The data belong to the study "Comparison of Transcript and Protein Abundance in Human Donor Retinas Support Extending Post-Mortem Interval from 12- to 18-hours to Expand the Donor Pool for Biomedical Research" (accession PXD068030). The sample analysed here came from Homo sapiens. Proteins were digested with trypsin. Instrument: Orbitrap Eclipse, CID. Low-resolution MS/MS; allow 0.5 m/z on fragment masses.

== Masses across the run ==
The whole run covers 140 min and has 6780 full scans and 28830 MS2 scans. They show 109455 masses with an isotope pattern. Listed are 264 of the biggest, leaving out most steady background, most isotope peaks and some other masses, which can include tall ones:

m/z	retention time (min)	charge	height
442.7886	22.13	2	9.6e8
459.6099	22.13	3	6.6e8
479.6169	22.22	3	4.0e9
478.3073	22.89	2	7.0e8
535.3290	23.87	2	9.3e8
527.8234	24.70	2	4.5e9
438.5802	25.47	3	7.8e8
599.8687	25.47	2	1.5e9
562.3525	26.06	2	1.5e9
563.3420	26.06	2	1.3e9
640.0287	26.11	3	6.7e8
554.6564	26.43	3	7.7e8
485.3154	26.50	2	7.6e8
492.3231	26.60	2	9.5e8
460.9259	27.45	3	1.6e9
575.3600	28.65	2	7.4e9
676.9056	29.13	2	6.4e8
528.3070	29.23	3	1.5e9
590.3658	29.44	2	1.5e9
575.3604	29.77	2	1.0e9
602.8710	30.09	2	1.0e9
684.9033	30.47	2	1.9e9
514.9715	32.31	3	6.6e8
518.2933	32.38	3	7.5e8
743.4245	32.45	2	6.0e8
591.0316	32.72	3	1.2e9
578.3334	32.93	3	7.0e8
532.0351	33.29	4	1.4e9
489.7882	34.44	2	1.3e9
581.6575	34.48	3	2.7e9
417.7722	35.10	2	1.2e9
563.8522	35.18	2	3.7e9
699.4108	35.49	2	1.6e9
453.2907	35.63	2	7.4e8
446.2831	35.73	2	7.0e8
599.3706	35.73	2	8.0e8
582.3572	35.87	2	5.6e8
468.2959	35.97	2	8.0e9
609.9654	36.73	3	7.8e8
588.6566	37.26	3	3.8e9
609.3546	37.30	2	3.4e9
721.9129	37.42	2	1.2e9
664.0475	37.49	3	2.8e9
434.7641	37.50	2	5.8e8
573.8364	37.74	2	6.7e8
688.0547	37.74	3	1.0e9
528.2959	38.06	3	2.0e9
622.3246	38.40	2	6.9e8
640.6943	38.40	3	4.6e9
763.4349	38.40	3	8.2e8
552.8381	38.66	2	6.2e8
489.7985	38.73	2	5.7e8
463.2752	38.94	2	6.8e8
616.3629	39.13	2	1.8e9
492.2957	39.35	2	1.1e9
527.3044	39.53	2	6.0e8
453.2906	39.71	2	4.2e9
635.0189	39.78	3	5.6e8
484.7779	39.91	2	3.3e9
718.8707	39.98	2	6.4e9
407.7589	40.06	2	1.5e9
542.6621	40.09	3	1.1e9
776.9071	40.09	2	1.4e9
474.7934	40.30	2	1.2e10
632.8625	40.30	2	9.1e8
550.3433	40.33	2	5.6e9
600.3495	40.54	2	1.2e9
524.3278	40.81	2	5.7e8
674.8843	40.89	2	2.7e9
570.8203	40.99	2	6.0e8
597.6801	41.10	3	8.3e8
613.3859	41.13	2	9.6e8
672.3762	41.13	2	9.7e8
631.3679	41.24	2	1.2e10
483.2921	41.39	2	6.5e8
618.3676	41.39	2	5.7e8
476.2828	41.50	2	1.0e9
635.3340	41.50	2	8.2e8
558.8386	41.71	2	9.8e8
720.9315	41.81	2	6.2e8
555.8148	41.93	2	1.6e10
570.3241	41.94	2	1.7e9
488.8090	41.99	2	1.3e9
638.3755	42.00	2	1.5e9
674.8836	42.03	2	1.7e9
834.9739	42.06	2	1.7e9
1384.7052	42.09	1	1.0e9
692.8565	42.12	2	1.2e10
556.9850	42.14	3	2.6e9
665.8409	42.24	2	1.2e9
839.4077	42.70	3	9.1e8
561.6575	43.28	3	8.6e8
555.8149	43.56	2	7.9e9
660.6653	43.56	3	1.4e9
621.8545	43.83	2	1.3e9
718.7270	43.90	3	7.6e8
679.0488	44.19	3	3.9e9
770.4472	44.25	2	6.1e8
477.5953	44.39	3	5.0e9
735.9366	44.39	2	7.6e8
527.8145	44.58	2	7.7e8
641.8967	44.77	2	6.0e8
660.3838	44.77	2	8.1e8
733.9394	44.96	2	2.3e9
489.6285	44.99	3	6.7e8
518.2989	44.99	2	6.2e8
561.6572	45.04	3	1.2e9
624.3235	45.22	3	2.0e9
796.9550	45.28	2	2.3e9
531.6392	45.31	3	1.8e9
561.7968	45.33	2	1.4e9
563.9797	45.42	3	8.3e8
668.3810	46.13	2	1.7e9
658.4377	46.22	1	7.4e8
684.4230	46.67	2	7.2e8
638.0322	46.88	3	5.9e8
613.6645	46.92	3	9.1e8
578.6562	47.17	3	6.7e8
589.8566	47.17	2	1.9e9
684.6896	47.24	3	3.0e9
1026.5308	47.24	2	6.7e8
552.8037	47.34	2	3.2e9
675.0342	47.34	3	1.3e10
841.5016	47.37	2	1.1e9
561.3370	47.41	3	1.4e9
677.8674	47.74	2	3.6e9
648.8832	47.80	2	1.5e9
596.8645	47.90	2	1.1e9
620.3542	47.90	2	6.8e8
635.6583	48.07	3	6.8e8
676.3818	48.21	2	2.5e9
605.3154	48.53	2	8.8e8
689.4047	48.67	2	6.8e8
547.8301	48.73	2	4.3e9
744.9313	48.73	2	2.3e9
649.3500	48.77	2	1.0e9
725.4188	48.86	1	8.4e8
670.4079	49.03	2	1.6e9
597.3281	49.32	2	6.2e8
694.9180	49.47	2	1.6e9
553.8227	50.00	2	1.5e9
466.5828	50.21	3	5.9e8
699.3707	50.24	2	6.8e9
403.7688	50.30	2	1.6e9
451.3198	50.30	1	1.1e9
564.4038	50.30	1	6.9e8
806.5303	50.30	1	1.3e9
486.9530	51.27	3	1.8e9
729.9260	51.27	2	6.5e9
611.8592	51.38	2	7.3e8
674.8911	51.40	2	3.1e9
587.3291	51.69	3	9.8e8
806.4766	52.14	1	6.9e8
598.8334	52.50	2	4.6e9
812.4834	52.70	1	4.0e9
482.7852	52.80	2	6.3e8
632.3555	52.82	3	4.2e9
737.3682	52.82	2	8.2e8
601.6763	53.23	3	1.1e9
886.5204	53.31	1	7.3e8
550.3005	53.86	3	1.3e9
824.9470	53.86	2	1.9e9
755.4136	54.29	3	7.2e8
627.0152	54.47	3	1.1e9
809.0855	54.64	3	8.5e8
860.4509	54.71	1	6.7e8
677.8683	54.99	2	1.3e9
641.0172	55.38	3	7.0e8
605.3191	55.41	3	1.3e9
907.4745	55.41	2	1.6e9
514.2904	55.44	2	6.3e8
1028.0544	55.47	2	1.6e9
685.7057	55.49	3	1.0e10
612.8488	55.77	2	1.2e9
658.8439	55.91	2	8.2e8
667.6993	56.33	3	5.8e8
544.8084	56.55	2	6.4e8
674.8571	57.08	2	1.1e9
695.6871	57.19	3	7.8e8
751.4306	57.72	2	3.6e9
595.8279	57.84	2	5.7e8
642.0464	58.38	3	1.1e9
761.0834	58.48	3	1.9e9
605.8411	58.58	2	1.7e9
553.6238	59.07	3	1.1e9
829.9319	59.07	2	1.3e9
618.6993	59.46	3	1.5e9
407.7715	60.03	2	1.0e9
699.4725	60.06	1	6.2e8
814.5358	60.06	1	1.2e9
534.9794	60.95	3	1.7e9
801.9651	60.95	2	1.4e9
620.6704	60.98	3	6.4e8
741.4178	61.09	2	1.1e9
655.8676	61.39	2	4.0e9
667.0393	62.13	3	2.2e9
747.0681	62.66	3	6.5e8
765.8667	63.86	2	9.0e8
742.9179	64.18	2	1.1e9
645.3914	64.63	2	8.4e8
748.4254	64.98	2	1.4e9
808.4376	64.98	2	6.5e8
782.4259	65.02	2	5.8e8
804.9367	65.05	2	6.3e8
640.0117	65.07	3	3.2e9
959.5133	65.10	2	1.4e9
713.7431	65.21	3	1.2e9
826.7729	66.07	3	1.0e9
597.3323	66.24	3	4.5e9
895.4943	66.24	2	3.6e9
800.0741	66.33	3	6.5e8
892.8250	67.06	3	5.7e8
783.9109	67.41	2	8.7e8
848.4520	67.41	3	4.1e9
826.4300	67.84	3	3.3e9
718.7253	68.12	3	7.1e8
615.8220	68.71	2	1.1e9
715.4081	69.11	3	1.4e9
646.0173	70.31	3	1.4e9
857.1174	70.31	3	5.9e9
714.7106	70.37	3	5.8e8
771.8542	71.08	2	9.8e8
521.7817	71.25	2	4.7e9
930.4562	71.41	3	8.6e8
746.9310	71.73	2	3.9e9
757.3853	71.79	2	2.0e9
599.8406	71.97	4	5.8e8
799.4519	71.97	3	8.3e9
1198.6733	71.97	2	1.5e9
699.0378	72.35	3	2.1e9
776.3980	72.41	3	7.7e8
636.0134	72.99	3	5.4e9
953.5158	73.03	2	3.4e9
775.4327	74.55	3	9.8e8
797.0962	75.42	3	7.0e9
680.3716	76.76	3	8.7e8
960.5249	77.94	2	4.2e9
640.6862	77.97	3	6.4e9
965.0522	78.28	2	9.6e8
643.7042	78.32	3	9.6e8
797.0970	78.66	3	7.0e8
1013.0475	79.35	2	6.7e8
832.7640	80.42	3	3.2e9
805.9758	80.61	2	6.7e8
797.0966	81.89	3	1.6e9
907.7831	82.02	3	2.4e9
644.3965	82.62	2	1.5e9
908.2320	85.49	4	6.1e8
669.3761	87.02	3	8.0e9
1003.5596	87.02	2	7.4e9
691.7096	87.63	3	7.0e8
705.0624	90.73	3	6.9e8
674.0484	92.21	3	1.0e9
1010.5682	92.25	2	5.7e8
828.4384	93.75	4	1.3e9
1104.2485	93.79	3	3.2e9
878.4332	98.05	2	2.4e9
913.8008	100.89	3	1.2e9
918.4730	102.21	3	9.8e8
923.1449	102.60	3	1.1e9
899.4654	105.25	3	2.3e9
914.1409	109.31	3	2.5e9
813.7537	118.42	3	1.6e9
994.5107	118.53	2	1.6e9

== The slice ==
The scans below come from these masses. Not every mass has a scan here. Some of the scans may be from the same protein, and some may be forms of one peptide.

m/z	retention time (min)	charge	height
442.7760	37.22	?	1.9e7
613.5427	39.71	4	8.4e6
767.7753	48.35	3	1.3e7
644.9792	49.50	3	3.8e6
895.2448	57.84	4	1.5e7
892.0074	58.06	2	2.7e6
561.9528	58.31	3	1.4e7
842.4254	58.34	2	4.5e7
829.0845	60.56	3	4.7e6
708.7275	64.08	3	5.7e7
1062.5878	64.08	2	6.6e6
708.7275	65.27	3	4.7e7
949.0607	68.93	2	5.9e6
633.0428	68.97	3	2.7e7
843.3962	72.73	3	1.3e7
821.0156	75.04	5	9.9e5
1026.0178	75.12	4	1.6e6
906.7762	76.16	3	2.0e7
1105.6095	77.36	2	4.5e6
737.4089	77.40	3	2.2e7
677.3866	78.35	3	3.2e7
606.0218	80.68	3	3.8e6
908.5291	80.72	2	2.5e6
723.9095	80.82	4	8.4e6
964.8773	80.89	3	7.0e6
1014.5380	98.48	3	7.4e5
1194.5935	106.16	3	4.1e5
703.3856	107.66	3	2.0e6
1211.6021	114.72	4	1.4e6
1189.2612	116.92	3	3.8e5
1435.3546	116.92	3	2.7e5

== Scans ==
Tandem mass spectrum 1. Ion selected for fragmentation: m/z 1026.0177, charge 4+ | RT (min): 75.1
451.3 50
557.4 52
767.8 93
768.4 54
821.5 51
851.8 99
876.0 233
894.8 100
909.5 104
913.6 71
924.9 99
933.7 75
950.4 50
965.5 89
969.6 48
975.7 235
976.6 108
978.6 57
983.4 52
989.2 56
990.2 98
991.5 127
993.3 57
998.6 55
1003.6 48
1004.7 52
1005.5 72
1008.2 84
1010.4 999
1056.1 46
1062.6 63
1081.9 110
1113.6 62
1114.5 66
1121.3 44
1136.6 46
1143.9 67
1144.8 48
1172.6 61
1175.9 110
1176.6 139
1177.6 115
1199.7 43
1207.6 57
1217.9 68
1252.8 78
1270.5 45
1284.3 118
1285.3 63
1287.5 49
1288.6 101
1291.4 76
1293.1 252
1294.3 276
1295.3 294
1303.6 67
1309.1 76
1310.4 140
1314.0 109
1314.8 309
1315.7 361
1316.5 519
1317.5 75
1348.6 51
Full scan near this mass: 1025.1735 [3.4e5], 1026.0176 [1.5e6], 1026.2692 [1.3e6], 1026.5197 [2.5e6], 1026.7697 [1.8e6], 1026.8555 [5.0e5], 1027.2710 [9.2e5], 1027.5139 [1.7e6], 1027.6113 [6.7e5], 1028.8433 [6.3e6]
Top candidate: [TMTpro]-LM[Oxidation]QQLQDLEEC[Carbamidomethyl]REELDTDEYEETK[TMTpro]K[TMTpro] 99%
Assignments: 975.7: y18+++; 876.0: y9++; 1284.3: b18++; 1175.9: b16++; 894.8: y16+++; 851.8: y15+++; 990.2: y11++; 1062.6: b6; 1113.6: y4; 557.4: y4++; 1348.6: b19++; 821.5: b4; 451.3: y1

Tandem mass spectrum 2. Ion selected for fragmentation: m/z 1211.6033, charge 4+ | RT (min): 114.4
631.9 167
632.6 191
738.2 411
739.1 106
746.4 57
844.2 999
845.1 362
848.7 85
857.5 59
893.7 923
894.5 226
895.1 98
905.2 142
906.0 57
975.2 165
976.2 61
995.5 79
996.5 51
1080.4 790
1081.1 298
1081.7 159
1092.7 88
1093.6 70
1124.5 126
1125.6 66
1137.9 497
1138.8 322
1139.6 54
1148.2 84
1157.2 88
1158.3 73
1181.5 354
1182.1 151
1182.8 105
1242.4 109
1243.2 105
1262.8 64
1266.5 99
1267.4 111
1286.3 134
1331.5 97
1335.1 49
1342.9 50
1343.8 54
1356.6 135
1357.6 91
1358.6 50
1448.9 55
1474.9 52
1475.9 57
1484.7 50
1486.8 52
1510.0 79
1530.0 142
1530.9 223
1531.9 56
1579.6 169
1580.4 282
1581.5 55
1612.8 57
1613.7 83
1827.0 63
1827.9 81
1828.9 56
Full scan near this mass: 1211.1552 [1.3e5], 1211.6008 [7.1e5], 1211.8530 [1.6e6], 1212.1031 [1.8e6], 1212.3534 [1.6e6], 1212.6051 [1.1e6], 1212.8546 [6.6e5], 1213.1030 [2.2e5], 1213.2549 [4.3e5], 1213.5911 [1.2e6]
Top candidate: [TMTpro]-EMDSDIETMQQTIEDLEVASDPLYVPDPDPTK[TMTpro]FPVNR 90%
Assignments: 844.2: y12++; 893.7: y13++; 1080.4: y16++; 1137.9: y17++; 738.2: y10++; 1181.5: y18++; 632.6: y5; 1579.6: b25++; 631.9: y8++; 975.2: y14++; 1530.0: b24++; 1356.6: b9; 1124.5: b7; 1242.4: b19++; 1266.5: y20++; 1357.6: b9 isotope; 1092.7: b16++; 1827.9: b13 isotope; 995.5: b6; 1125.6: b7 isotope; 1262.8: y8; 1827.0: b13; 1475.9: y10 isotope; 1612.8: b11; 1474.9: y10; 996.5: b6 isotope; 1484.7: b10

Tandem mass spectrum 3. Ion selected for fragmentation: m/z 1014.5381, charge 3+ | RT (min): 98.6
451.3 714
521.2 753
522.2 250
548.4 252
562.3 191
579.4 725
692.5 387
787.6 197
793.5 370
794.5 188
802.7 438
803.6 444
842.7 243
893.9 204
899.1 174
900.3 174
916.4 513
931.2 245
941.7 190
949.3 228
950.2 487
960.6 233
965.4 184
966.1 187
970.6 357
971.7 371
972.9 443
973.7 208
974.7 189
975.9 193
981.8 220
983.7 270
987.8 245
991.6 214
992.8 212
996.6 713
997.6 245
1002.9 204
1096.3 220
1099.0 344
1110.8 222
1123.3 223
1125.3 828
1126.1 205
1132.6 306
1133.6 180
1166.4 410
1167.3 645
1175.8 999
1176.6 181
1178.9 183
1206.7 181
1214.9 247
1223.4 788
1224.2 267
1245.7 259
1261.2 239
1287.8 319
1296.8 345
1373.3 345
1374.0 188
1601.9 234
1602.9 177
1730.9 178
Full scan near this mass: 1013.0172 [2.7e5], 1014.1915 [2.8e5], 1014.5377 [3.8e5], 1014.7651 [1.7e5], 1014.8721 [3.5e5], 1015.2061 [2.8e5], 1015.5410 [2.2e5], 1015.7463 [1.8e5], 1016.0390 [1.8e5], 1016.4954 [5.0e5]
Top candidate: [TMTpro]-IQQLESELQDLEM[Oxidation]ENQTLQK[TMTpro] 99%
Assignments: 1175.8: b17++; 1125.3: b16++; 1223.4: b18-H2O++; 579.4: y2; 451.3: y1; 692.5: y3; 793.5: y4; 1132.6: b7; 1245.7: b8; 1601.9: b11; 787.6: b4; 562.3: y2-NH3; 794.5: y4 isotope; 1133.6: b7 isotope; 1730.9: b12; 1602.9: b11 isotope; 899.1: y12++

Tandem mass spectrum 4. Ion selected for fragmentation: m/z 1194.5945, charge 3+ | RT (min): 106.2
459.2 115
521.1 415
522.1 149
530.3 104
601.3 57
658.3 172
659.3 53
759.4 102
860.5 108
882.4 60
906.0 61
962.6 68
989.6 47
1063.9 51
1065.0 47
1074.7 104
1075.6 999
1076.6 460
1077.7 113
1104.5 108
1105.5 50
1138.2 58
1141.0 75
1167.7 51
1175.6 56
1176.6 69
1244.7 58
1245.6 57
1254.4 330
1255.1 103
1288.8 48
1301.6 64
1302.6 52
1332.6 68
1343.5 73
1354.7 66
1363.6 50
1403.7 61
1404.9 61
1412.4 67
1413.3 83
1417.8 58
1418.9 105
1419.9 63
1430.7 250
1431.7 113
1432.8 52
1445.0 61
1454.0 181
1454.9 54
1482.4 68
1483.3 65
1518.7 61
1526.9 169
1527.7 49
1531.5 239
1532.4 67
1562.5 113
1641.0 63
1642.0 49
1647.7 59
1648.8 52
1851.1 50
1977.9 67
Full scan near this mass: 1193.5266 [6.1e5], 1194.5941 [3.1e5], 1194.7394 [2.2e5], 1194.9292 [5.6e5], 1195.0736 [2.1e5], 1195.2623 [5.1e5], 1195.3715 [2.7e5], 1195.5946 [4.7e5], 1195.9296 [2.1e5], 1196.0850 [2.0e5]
Top candidate: [TMTpro]-EWLDNIPEEPILM[Oxidation]TYELADETTGAAGGGLR 99%
Assignments: 1075.6: b6; 1254.4: y24++; 1430.7: b9; 1454.0: b22-H2O++; 658.3: y8; 1526.9: b24++; 459.2: y5; 1431.7: b9 isotope; 1562.5: b25++; 860.5: y10; 1104.5: y12; 530.3: y6; 759.4: y9; 1141.0: y22++; 1412.4: b21++; 1301.6: b8; 1641.0: b11; 906.0: y18-H2O++; 1647.7: b28++; 1417.8: y15; 601.3: y7; 1175.6: y13; 659.3: y8 isotope; 1302.6: b8 isotope; 1105.5: y12 isotope; 1642.0: b11 isotope; 989.6: y11

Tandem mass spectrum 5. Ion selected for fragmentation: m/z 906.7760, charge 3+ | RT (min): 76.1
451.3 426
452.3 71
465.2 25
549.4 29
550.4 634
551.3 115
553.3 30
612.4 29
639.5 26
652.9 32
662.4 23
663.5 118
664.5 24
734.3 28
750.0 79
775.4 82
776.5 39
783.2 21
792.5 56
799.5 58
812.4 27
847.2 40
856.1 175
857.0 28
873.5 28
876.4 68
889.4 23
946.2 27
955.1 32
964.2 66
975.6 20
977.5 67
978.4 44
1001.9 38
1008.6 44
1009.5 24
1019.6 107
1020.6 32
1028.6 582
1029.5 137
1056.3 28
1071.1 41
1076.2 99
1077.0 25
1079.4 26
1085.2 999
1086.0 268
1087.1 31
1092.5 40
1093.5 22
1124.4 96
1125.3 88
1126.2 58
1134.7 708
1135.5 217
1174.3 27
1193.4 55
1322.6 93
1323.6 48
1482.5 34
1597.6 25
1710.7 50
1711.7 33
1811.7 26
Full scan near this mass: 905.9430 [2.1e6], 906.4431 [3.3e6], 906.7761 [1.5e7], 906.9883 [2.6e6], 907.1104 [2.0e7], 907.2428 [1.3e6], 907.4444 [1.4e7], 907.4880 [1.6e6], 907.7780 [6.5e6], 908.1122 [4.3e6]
Top candidate: [TMTpro]-C[Carbamidomethyl]FYTTDTEC[Carbamidomethyl]DLTDEIVK[TMTpro] 99%
Assignments: 1085.2: b15++; 1134.7: b16++; 550.4: y2; 1028.6: b14++; 451.3: y1; 856.1: b11++; 663.5: y3; 551.3: y2 isotope; 1019.6: b14-H2O++; 1076.2: b15-H2O++; 1322.6: b8; 775.4: b3; 452.3: y1 isotope; 876.4: b4; 977.5: b5; 799.5: b10++; 792.5: y4; 1193.4: b7; 1710.7: b11; 1323.6: b8 isotope; 978.4: b5 isotope; 1008.6: y6; 1092.5: b6; 776.5: b3 isotope; 1482.5: b9; 1711.7: b11 isotope; 652.9: b8-H2O++; 955.1: b13-H2O++; 612.4: b2; 1811.7: b12; 465.2: b1; 1597.6: b10; 664.5: y3 isotope; 1009.5: y6 isotope; 889.4: y5-H2O; 1093.5: b6 isotope

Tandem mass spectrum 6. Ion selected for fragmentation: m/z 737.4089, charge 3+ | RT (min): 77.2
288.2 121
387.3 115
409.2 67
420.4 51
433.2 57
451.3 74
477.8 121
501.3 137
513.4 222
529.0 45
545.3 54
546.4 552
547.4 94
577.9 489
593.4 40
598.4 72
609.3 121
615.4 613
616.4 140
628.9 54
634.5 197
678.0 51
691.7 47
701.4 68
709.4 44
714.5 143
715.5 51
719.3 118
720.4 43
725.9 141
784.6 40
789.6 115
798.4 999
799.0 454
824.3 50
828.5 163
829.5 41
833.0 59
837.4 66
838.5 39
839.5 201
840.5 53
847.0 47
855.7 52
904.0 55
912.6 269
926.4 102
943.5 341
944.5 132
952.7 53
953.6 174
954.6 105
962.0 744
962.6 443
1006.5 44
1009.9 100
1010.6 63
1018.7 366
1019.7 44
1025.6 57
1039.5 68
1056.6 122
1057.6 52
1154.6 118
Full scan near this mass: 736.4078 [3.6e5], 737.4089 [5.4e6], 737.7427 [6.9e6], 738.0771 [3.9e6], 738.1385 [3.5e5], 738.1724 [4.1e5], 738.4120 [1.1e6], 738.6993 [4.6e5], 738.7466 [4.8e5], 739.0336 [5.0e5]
Top candidate: [TMTpro]-QLPPVDAELDNVNNVLR 99%
Assignments: 798.4: b12++; 962.0: b15++; 615.4: y5; 546.4: b2; 577.9: b8++; 1018.7: b16++; 943.5: y8; 912.6: b14++; 513.4: b7++; 839.5: b5; 634.5: b9++; 828.5: y7; 714.5: y6; 616.4: y5 isotope; 501.3: y4; 944.5: y8 isotope; 1056.6: y9; 288.2: y2; 477.8: b6++; 1154.6: b8; 789.6: b12-H2O++; 387.3: y3; 926.4: y8-NH3; 547.4: b2 isotope; 598.4: y5-NH3; 1039.5: y9-NH3; 833.0: y15++; 433.2: b1; 1025.6: b7; 628.9: y11++; 840.5: b5 isotope; 1057.6: y9 isotope; 855.7: b13++; 715.5: y6 isotope; 529.0: y9++; 829.5: y7 isotope; 593.4: y10++; 784.6: y14++

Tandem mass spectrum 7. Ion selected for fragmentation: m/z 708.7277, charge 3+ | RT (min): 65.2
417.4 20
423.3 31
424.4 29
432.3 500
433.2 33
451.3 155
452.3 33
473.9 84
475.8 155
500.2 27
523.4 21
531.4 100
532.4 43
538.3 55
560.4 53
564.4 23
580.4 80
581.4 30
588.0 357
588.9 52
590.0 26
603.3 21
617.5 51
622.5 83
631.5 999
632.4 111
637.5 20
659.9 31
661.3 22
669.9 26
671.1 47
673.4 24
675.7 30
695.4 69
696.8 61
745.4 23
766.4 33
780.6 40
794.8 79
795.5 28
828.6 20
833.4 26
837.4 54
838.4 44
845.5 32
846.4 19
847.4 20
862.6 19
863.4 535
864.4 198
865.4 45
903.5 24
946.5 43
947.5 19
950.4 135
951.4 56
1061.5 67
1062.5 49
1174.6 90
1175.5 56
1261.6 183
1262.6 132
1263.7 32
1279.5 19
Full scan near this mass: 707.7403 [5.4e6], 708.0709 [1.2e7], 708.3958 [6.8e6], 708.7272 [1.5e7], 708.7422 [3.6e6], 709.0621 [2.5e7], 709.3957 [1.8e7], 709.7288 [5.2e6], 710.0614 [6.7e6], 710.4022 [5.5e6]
Top candidate: [TMTpro]-GVVTN[Deamidated]GLDLSPADEK[TMTpro] 95%
Assignments: 631.5: b10++; 863.4: y5; 432.3: y5++; 588.0: b9++; 864.4: y5 isotope; 1261.6: b10; 451.3: y1; 475.8: y6++; 950.4: y6; 1262.6: b10 isotope; 531.4: b8++; 1174.6: b9; 473.9: b7++; 622.5: b10-H2O++; 580.4: y2; 695.4: y3; 1061.5: b8; 1175.5: b9 isotope; 951.4: y6 isotope; 837.4: b14++; 560.4: b3; 1062.5: b8 isotope; 946.5: b7; 766.4: y4; 452.3: y1 isotope; 845.5: y5-H2O; 581.4: y2 isotope; 833.4: b6; 661.3: b4; 947.5: b7 isotope

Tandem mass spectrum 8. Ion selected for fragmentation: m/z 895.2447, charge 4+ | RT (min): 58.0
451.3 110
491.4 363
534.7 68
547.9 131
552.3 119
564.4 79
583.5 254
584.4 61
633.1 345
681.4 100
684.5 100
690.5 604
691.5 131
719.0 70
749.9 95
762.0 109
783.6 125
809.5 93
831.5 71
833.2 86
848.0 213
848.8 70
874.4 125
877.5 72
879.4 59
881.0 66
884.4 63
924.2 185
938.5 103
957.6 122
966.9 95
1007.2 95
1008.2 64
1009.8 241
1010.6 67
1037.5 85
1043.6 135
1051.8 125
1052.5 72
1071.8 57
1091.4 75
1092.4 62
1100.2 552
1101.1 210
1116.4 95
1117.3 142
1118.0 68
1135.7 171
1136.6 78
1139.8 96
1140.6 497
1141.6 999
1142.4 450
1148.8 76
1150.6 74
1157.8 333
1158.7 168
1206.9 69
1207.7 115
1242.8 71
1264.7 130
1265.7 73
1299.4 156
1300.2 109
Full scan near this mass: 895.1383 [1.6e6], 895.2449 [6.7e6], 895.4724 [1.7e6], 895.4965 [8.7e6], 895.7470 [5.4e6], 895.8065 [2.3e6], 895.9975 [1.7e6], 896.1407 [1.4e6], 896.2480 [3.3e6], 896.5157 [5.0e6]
Top candidate: [TMTpro]-K[TMTpro]EDIAVN[Deamidated]GEVEGK[TMTpro]EEVEQETK[TMTpro] 98%
Assignments: 690.5: b7++; 1100.2: y14++; 491.4: b3++; 633.1: b6++; 1157.8: y15++; 583.5: b5++; 1009.8: b19+++; 848.0: b15+++; 1299.4: y18++; 547.9: b4++; 1264.7: b6; 783.6: b9++; 957.6: y11++; 552.3: y2; 451.3: y1; 762.0: b13+++; 938.5: y5; 681.4: y3; 966.9: b18+++; 1007.2: y12++; 809.5: y4; 833.2: b10++; 1037.5: y6; 1265.7: b6 isotope; 1242.8: y17++; 719.0: b8++; 1071.8: y13++

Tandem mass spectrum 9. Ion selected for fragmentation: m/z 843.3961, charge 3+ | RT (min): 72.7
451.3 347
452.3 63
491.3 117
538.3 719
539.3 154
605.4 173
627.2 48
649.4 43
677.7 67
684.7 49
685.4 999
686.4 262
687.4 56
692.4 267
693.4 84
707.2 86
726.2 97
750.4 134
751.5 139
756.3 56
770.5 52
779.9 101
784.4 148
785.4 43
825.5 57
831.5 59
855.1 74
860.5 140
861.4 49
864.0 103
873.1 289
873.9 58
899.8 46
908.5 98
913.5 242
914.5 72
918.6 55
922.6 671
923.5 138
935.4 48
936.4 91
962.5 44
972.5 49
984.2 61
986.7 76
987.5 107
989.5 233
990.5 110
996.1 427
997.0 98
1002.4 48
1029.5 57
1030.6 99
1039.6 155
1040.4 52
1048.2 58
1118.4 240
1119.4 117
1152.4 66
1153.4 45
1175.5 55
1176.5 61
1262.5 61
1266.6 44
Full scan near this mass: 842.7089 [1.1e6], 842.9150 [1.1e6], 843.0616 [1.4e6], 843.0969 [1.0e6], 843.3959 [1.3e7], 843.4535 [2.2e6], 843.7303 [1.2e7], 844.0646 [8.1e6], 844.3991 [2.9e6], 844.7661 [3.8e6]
Top candidate: [TMTpro]-WNSPAEEGSSDC[Trioxidation]EVFSK[TMTpro] 85%
Assignments: 685.4: y3; 538.3: y2; 922.6: b14++; 996.1: b15++; 451.3: y1; 873.1: b13++; 692.4: b3; 686.4: y3 isotope; 913.5: y5; 1118.4: b7; 989.5: b6; 605.4: b2; 1039.6: b16++; 539.3: y2 isotope; 784.4: y4; 860.5: b5; 1119.4: b7 isotope; 491.3: b1; 990.5: b6 isotope; 864.0: b13-H2O++; 1030.6: b16-H2O++; 693.4: b3 isotope; 914.5: y5 isotope; 452.3: y1 isotope; 1262.5: b9; 1175.5: b8; 770.5: y11++; 972.5: b6-NH3; 1266.6: y8; 962.5: y15++; 785.4: y4 isotope

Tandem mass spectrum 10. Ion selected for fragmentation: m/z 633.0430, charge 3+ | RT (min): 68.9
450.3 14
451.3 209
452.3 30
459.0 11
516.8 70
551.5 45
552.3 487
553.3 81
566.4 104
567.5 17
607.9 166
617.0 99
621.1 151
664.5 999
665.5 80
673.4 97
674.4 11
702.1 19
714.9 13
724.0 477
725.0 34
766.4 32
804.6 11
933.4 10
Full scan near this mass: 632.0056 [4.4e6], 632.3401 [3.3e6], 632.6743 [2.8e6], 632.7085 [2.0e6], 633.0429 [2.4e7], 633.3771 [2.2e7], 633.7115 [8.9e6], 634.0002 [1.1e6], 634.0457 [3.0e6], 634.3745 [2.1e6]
Top candidate: [TMTpro]-EEAVAEVVTITK[TMTpro] 99%
Assignments: 664.5: b10-H2O++; 552.3: y2; 724.0: b11++; 451.3: y1; 607.9: b9-H2O++; 566.4: b8++; 617.0: b9++; 673.4: b10++; 553.3: y2 isotope; 516.8: b7++; 766.4: y4; 452.3: y1 isotope

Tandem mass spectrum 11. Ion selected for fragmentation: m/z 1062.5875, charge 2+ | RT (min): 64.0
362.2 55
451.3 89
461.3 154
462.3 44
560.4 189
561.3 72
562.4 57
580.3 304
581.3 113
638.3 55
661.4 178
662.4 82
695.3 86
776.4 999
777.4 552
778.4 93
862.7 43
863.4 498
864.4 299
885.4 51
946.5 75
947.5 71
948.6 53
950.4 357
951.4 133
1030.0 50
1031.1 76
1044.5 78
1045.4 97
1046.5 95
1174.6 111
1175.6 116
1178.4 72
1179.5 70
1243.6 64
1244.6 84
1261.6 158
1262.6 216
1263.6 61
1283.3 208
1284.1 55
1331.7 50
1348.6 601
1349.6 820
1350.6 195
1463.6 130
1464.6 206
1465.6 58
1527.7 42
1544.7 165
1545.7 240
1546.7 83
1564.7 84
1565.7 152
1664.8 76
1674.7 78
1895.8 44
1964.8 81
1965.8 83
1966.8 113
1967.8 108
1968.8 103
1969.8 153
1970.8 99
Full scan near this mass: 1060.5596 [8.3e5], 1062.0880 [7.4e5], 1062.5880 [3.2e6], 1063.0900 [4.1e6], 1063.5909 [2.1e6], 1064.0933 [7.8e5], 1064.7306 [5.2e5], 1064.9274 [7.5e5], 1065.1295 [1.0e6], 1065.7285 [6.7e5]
The same neutral mass as scan 7, at another charge. The peaks in common include that scan's b7, b9, b10, y1, y2, y3, y5 and y6.
Top candidate: [TMTpro]-GVVTN[Deamidated]GLDLSPADEK[TMTpro] 99%
Assignments: 776.4: b5; 1348.6: y10; 777.4: b5 isotope; 863.4: y5; 950.4: y6; 580.3: y2; 864.4: y5 isotope; 560.4: b3; 661.4: b4; 1544.7: b13; 1261.6: b10; 461.3: b2; 951.4: y6 isotope; 1463.6: y11; 581.3: y2 isotope; 1174.6: b9; 1045.4: y7-H2O; 451.3: y1; 695.3: y3; 1244.6: b10-NH3; 1564.7: y12; 662.4: b4 isotope; 1044.5: b8-NH3; 946.5: b7; 561.3: b3 isotope; 1243.6: b10-H2O; 362.2: b1; 1331.7: y10-NH3; 462.3: b2 isotope; 1527.7: b13-NH3

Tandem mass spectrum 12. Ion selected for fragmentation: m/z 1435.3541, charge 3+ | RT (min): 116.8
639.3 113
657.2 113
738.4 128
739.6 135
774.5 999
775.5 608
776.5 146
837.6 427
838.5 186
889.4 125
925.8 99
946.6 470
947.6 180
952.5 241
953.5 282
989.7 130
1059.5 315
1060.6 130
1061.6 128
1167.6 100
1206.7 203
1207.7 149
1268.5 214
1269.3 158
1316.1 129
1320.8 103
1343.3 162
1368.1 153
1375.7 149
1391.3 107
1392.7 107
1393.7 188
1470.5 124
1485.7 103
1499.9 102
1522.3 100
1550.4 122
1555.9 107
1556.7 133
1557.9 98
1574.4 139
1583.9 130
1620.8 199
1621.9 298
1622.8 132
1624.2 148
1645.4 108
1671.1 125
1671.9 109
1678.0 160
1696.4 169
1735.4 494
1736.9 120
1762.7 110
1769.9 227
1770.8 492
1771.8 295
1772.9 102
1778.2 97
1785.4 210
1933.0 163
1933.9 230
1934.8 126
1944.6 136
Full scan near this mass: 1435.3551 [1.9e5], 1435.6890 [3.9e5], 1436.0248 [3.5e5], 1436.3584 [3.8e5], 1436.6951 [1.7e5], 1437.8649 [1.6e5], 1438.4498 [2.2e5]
Top candidate: [TMTpro]-NYGVVDPDDLYDVYC[Carbamidomethyl]YAEDLN[Deamidated]GELFLGDPPEK[TMTpro] 40%
Assignments: 774.5: y4; 775.5: y4 isotope; 946.6: y6; 837.6: b5; 1059.5: y7; 952.5: b6; 1933.9: b14 isotope; 1769.9: b13; 1268.5: y19++; 1206.7: y8; 1620.8: y12; 838.5: b5 isotope; 947.6: y6 isotope; 1933.0: b14; 1207.7: y8 isotope; 1060.6: y7 isotope; 989.7: y15++; 738.4: b4; 889.4: y5; 639.3: b3; 1555.9: b11; 1391.3: b21-H2O++; 1392.7: b10

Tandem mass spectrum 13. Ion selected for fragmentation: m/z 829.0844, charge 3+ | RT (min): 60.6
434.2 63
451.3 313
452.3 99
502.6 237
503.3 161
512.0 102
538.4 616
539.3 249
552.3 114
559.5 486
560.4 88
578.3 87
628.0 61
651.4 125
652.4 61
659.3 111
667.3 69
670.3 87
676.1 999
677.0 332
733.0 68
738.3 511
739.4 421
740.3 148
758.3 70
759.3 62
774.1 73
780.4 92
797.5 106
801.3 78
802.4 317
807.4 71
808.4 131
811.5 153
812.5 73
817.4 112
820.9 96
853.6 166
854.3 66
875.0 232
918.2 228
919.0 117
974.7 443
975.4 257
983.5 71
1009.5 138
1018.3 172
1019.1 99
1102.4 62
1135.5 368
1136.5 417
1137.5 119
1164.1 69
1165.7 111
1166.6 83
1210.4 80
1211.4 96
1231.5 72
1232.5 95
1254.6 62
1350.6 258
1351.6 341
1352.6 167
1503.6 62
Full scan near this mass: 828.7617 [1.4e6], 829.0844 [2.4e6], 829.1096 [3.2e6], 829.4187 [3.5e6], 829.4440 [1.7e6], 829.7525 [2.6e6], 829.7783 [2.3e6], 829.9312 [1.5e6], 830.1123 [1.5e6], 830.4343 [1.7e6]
Top candidate: [TMTpro]-C[Carbamidomethyl]IC[Carbamidomethyl]PPGLEGEQC[Carbamidomethyl]EISK[TMTpro] 99%
Assignments: 538.4: y2; 738.3: b3; 974.7: b14++; 451.3: y1; 539.3: y2 isotope; 918.2: b13++; 1018.3: b15++; 853.6: b12++; 651.4: y3; 452.3: y1 isotope; 780.4: y4; 578.3: b2; 1231.5: b8; 807.4: a4; 434.2: y1-NH3; 1254.6: y8; 1102.4: b7; 628.0: y8++; 652.4: y3 isotope

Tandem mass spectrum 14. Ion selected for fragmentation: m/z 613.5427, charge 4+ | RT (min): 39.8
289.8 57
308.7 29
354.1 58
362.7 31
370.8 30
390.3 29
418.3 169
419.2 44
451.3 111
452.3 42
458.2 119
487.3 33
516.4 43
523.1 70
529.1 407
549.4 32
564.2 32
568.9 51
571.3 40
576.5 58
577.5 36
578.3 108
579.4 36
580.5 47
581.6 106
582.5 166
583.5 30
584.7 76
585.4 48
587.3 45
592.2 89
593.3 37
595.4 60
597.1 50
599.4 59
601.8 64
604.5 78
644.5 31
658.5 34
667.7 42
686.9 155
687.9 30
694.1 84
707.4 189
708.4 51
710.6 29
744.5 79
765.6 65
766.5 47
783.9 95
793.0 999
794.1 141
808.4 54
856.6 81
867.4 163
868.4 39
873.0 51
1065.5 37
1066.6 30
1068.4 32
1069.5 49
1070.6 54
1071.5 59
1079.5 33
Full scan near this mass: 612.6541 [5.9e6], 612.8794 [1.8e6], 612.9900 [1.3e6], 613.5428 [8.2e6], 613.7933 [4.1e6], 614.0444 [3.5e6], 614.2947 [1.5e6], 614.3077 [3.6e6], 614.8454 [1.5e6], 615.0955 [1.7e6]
Top candidate: [TMTpro]-IC[Carbamidomethyl]EC[Carbamidomethyl]PDGFHGPHC[Carbamidomethyl]EK[TMTpro] 99%
Assignments: 793.0: y11++; 529.1: y11+++; 707.4: b3; 418.3: b1; 582.5: y12+++; 867.4: b4; 686.9: y9++; 458.2: y9+++; 451.3: y1; 578.3: b2; 783.9: y11-H2O++; 856.6: b12++; 744.5: y10++; 873.0: y12++; 708.4: b3 isotope; 580.5: y2; 419.2: b1 isotope; 452.3: y1 isotope; 868.4: b4 isotope; 579.4: b2 isotope; 1079.5: b6

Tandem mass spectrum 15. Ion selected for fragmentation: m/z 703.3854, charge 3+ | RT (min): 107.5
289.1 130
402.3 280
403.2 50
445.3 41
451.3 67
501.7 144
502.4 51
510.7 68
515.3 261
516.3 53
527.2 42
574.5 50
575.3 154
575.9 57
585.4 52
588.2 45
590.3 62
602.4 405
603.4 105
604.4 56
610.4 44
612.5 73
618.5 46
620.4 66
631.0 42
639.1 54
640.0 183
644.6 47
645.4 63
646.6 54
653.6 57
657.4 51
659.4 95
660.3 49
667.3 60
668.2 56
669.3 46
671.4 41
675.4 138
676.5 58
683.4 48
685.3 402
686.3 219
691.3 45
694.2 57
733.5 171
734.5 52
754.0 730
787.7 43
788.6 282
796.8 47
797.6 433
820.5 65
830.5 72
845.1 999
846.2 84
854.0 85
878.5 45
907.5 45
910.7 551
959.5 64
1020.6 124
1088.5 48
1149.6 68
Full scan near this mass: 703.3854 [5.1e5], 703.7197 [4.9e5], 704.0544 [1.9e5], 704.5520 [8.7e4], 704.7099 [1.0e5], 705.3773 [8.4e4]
Top candidate: [TMTpro]-N[Deamidated]SLISSLEEEVSILNR 95%
Assignments: 845.1: y15++; 754.0: b11++; 910.7: b14++; 797.6: b12++; 602.4: y5; 788.6: b12-H2O++; 402.3: y3; 515.3: y4; 640.0: b9++; 733.5: b4; 575.3: b8++; 289.1: y2; 1020.6: b7; 603.4: y5 isotope; 854.0: b13++; 830.5: y7; 1149.6: b8; 620.4: b3; 820.5: b5; 959.5: y8; 516.3: y4 isotope; 734.5: b4 isotope; 585.4: y5-NH3; 403.2: y3 isotope; 1088.5: y9; 907.5: b6

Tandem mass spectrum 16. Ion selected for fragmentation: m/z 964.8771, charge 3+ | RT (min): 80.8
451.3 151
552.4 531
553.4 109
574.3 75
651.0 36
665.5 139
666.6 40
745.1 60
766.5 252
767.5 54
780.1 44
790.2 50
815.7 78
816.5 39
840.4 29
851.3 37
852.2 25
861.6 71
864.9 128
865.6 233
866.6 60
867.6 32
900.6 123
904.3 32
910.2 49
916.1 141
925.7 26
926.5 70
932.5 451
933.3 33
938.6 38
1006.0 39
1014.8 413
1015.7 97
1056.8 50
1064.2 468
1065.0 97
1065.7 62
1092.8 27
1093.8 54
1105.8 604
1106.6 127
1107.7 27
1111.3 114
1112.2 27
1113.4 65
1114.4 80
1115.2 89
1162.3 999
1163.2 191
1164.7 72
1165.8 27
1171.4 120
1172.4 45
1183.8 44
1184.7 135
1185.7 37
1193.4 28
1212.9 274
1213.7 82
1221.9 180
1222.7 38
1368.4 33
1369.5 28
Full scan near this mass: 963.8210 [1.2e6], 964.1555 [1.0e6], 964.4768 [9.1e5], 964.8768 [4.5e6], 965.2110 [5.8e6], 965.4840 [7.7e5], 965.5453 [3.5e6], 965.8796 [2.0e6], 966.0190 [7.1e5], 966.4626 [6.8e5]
Against scan 10, this peptide measures about 995.50 Da heavier. Recurring here: that scan's y1, y2 and y4. Moved by the same mass, divided by the ion's charge: that scan's b7++ to 1014.8 (b13++ here), b8++ to 1064.2 (b14++ here), b9++ to 1114.4 (b15++ here), b10++ to 1171.4 (b16++ here), b11++ to 1221.9 (b17++ here).
Top candidate: [TMTpro]-AES[Phospho]PVK[TMTpro]EEAVAEVVTITK[TMTpro] 95%
Assignments: 1162.3: b16-H2O++; 1105.8: b15-H2O++; 552.4: y2; 1064.2: b14++; 932.5: parent-H3PO4+++; 1014.8: b13++; 1212.9: b17-H2O++; 766.5: y4; 865.6: y5; 1221.9: b17++; 451.3: y1; 916.1: b12-H3PO4++; 665.5: y3; 864.9: b10++; 900.6: b11++; 1171.4: b16++; 1111.3: y15++; 553.4: y2 isotope; 1114.4: b15++; 574.3: b3-H3PO4; 1164.7: y8; 1065.7: b15-H3PO4++; 866.6: y5 isotope; 767.5: y4 isotope; 1093.8: y7; 780.1: b8++; 651.0: b6++; 1165.8: y8 isotope

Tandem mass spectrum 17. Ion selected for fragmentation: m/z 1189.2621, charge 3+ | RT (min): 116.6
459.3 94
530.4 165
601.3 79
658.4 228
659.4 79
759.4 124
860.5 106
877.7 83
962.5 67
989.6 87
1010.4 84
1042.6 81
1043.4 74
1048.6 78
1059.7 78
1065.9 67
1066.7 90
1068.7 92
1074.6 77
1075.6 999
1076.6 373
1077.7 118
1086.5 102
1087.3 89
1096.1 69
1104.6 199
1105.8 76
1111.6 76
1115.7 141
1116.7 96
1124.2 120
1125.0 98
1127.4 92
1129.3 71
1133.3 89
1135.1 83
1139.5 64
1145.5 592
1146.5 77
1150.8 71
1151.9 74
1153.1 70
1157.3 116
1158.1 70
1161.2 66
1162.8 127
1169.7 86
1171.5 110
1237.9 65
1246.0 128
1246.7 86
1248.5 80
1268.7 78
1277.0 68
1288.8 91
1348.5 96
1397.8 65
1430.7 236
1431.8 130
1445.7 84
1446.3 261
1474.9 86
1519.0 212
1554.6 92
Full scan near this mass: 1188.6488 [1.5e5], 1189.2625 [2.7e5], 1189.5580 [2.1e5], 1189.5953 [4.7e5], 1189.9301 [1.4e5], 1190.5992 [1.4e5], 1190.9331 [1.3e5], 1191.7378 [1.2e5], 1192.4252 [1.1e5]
Relative to scan 4, this peptide measures about 16.00 Da lighter. Shared peaks include scan 4's y5, y6, y7, y8, y9, y10, y11 and y12. Shifted by that mass, divided by the ion's charge: scan 4's b24++ to 1519.0, b25++ to 1554.6, y22++ to 1133.3, y24++ to 1246.0.
Top candidate: [TMTpro]-EWLDNIPEEPILMTYELADETTGAAGGGLR 90%
Assignments: 1075.6: b6; 1076.6: b6 isotope; 1430.7: b9; 658.4: y8; 1519.0: b24++; 1104.6: y12; 530.4: y6; 1431.8: b9 isotope; 1246.0: y24++; 759.4: y9; 1124.2: y22-H2O++; 860.5: y10; 1086.5: y12-H2O; 459.3: y5; 1068.7: y21++; 1554.6: b25++; 1288.8: y14; 1133.3: y22++; 989.6: y11; 877.7: b12++; 601.3: y7; 659.4: y8 isotope; 1059.7: y21-H2O++; 962.5: b5; 1139.5: b16++

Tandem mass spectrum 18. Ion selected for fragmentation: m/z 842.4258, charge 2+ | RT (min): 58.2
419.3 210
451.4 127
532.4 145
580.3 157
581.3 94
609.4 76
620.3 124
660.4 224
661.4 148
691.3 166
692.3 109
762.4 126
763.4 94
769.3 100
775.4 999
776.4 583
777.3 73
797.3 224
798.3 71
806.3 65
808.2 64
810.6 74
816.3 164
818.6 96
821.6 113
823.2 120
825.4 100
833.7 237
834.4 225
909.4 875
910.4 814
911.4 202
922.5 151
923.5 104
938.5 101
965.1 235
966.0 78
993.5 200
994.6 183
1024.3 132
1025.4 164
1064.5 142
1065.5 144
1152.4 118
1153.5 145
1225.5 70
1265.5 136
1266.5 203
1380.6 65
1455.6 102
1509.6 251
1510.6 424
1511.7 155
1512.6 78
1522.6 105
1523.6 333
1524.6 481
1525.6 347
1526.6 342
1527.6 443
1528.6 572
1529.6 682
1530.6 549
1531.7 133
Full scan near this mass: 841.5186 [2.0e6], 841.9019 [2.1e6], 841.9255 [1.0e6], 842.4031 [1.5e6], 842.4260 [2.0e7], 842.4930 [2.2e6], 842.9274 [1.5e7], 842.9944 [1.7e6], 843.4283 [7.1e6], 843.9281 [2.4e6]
Top candidate: [TMTpro]-NLQDFAAC[Carbamidomethyl]GIDR 99%
Assignments: 775.4: b4; 909.4: y8; 776.4: b4 isotope; 1509.6: b11; 833.7: parent-H2O++; 660.4: b3; 419.3: b1; 993.5: b6; 691.3: y6; 922.5: b5; 532.4: b2; 1064.5: b7; 1265.5: y11; 1024.3: y9; 762.4: y7; 620.3: y5; 1152.4: y10; 923.5: b5 isotope

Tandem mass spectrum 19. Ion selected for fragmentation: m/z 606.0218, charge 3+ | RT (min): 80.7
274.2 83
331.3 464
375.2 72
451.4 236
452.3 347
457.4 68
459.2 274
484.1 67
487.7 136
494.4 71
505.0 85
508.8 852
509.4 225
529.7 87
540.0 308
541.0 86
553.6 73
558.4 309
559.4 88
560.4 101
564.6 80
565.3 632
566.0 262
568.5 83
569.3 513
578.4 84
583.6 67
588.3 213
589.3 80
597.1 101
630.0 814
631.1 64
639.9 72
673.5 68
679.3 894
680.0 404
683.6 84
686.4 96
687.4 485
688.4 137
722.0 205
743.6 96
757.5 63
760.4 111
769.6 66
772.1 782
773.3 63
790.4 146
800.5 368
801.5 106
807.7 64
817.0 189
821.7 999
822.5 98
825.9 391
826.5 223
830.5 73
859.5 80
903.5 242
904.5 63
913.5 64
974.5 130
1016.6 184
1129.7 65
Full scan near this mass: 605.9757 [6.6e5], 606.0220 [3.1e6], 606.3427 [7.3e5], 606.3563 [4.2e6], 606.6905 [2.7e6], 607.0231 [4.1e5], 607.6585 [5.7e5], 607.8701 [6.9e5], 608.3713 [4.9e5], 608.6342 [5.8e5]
Top candidate: [TMTpro]-LGEGELLLEVQGVR 99%
Assignments: 821.7: b13++; 679.3: b10++; 508.8: b7++; 630.0: b9++; 772.1: b12++; 565.3: b8++; 687.4: y6; 331.3: y3; 800.5: y7; 558.4: y5; 459.2: y4; 903.5: b6; 1016.6: b7; 790.4: b5; 688.4: y6 isotope; 801.5: y7 isotope; 743.6: b11++; 559.4: y5 isotope; 505.0: y9-H2O++; 578.4: y10++; 274.2: y2; 1129.7: b8; 913.5: y8; 904.5: b6 isotope

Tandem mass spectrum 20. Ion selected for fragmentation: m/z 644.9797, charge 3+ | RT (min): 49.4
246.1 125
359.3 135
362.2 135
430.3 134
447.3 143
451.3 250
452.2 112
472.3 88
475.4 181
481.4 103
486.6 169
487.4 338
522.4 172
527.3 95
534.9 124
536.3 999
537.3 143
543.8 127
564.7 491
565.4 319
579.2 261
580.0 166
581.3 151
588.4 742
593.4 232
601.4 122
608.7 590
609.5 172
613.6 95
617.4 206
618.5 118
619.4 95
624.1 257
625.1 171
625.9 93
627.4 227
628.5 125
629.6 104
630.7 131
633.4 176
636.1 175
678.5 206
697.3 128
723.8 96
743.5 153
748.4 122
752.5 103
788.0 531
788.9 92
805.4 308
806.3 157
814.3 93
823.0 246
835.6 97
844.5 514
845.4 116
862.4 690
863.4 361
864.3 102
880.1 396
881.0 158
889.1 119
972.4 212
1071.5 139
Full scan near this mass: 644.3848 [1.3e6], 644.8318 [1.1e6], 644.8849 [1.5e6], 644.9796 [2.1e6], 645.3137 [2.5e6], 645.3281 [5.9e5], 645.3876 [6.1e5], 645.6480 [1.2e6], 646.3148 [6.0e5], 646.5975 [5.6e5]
Top candidate: [TMTpro]-FSSAC[Carbamidomethyl]DVGGC[Carbamidomethyl]TGALAR 99%
Assignments: 536.3: b7++; 588.4: y6; 862.4: y9; 788.0: b13++; 844.5: b14++; 564.7: b8++; 880.1: b15++; 863.4: y9 isotope; 487.4: y5; 805.4: y8; 593.4: b9++; 972.4: b6; 806.3: y8 isotope; 743.5: b12-H2O++; 1071.5: b7; 359.3: y3; 430.3: y4; 697.3: b4; 246.1: y2; 748.4: y7; 752.5: b12++; 481.4: y10++; 723.8: b11++

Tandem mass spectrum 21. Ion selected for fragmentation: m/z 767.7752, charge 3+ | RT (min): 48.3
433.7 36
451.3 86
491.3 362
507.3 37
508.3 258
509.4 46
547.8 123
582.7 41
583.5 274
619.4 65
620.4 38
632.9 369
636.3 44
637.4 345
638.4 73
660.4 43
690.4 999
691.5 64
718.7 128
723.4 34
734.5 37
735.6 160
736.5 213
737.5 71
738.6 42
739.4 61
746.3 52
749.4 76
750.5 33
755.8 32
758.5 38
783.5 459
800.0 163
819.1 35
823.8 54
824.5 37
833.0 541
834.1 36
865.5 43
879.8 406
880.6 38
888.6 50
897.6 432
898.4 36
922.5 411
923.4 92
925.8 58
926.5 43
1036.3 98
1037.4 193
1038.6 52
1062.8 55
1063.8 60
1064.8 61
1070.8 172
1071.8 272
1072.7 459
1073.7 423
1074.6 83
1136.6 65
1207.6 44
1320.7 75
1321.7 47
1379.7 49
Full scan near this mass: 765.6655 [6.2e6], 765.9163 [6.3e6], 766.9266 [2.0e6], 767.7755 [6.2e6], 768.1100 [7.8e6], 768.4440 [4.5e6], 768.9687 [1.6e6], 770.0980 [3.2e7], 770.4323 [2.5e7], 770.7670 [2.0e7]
Relative to scan 8, this peptide measures about 1276.65 Da lighter. The peaks in common include that scan's b4++, b5++, b6++, b7++, b9++, b10++ and y1.
Top candidate: [TMTpro]-K[TMTpro]EDIAVN[Deamidated]GEVEGK[TMTpro] 99%
Assignments: 690.4: b7++; 833.0: b10++; 783.5: b9++; 897.6: b11++; 922.5: y6; 632.9: b6++; 491.3: b3++ or y2-NH3; 637.4: y3; 583.5: b5++; 508.3: y2; 736.5: y4; 1037.4: y7; 718.7: y11++ or b8++; 547.8: b4++; 923.4: y6 isotope; 451.3: y1; 1320.7: y10; 638.4: y3 isotope; 1136.6: y8; 619.4: y3-H2O; 1038.6: y7 isotope; 1379.7: b7; 1321.7: y10 isotope; 509.4: y2 isotope; 1207.6: y9; 865.5: y5

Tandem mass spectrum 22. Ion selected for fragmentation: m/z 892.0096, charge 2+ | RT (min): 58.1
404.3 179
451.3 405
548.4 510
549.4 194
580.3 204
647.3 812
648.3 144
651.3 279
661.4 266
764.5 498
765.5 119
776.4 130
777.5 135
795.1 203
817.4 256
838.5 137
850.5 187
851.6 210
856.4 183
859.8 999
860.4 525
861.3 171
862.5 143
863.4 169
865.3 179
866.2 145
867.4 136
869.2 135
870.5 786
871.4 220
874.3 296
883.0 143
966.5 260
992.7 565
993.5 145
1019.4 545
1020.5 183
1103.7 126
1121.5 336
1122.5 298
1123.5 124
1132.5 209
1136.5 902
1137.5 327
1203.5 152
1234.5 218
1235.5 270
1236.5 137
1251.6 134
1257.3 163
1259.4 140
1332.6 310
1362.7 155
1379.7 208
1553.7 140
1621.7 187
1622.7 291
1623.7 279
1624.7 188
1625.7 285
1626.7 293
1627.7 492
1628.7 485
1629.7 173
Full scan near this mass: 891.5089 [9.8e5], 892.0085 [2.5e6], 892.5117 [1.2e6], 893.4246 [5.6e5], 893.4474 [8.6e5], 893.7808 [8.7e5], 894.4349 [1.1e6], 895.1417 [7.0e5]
Top candidate: [TMTpro]-VQDGLSDIAEK[TMTpro] 99%
Assignments: 1136.5: y8; 647.3: b3; 1019.4: b7; 764.5: y4; 451.3: y1; 1137.5: y8 isotope; 1332.6: b10; 651.3: y3; 966.5: y6; 817.4: b5; 1132.5: b8; 1379.7: y10; 580.3: y2; 1020.5: b7 isotope; 404.3: b1; 1362.7: y10-NH3; 1203.5: b9; 648.3: b3 isotope; 883.0: parent-H2O++; 1251.6: y9; 765.5: y4 isotope

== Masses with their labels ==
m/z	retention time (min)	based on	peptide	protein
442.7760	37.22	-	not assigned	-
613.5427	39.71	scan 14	[TMTpro]-IC[Carbamidomethyl]EC[Carbamidomethyl]PDGFHGPHC[Carbamidomethyl]EK[TMTpro]	WIF1
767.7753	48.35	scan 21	[TMTpro]-K[TMTpro]EDIAVN[Deamidated]GEVEGK[TMTpro]	NEFM
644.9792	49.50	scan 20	[TMTpro]-FSSAC[Carbamidomethyl]DVGGC[Carbamidomethyl]TGALAR	ASMTL
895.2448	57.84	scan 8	[TMTpro]-K[TMTpro]EDIAVN[Deamidated]GEVEGK[TMTpro]EEVEQETK[TMTpro]	NEFM
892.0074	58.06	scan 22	[TMTpro]-VQDGLSDIAEK[TMTpro]	ATRX
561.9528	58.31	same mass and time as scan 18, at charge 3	[TMTpro]-NLQDFAAC[Carbamidomethyl]GIDR	PROM1
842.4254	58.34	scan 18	[TMTpro]-NLQDFAAC[Carbamidomethyl]GIDR	PROM1
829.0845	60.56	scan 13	[TMTpro]-C[Carbamidomethyl]IC[Carbamidomethyl]PPGLEGEQC[Carbamidomethyl]EISK[TMTpro]	WIF1
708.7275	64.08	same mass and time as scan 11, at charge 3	[TMTpro]-GVVTN[Deamidated]GLDLSPADEK[TMTpro]	NEFM
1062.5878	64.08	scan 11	[TMTpro]-GVVTN[Deamidated]GLDLSPADEK[TMTpro]	NEFM
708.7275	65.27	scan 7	[TMTpro]-GVVTN[Deamidated]GLDLSPADEK[TMTpro]	NEFM
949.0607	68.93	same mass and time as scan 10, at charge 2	[TMTpro]-EEAVAEVVTITK[TMTpro]	NEFM
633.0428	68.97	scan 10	[TMTpro]-EEAVAEVVTITK[TMTpro]	NEFM
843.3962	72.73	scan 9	[TMTpro]-WNSPAEEGSSDC[Trioxidation]EVFSK[TMTpro]	HSPA4
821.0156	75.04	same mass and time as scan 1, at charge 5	[TMTpro]-LM[Oxidation]QQLQDLEEC[Carbamidomethyl]REELDTDEYEETK[TMTpro]K[TMTpro]	LZIC
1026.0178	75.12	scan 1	[TMTpro]-LM[Oxidation]QQLQDLEEC[Carbamidomethyl]REELDTDEYEETK[TMTpro]K[TMTpro]	LZIC
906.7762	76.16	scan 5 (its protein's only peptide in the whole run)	[TMTpro]-C[Carbamidomethyl]FYTTDTEC[Carbamidomethyl]DLTDEIVK[TMTpro]	F3 (rests on one peptide)
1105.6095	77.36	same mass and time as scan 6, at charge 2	[TMTpro]-QLPPVDAELDNVNNVLR	PROM1
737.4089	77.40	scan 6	[TMTpro]-QLPPVDAELDNVNNVLR	PROM1
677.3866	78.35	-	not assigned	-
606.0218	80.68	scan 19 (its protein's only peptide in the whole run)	[TMTpro]-LGEGELLLEVQGVR	MAGI1 (rests on one peptide)
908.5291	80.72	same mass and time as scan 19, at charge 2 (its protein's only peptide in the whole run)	[TMTpro]-LGEGELLLEVQGVR	MAGI1 (rests on one peptide)
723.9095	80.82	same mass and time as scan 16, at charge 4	[TMTpro]-AES[Phospho]PVK[TMTpro]EEAVAEVVTITK[TMTpro]	NEFM
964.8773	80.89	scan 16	[TMTpro]-AES[Phospho]PVK[TMTpro]EEAVAEVVTITK[TMTpro]	NEFM
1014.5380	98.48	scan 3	[TMTpro]-IQQLESELQDLEM[Oxidation]ENQTLQK[TMTpro]	CCDC88A
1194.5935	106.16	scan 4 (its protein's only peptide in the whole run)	[TMTpro]-EWLDNIPEEPILM[Oxidation]TYELADETTGAAGGGLR	RP1L1 (rests on one peptide)
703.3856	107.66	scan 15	[TMTpro]-N[Deamidated]SLISSLEEEVSILNR	NUMA1
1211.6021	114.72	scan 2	[TMTpro]-EMDSDIETMQQTIEDLEVASDPLYVPDPDPTK[TMTpro]FPVNR	APPL1
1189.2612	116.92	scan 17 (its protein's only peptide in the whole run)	[TMTpro]-EWLDNIPEEPILMTYELADETTGAAGGGLR	RP1L1 (rests on one peptide)
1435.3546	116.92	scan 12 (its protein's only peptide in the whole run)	[TMTpro]-NYGVVDPDDLYDVYC[Carbamidomethyl]YAEDLN[Deamidated]GELFLGDPPEK[TMTpro] (only a guess)	BCAN, if the peptide is right (rests on one peptide)

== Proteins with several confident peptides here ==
- Scans 6 and 18: 2 peptides of Prominin-1 (PROM1, O43490). These scans cover residues 334-350 and 617-628 of its 865 residues.
- Scans 7, 8, 10, 11, 16 and 21: 5 peptides of Neurofilament medium polypeptide (NEFM, P07197). These scans cover residues 734-751, 797-817 and 828-842 of its 916 residues.
- Scans 13 and 14: 2 peptides of Wnt inhibitory factor 1 (WIF1, Q9Y5W5). These scans cover residues 197-211 and 262-277 of its 379 residues.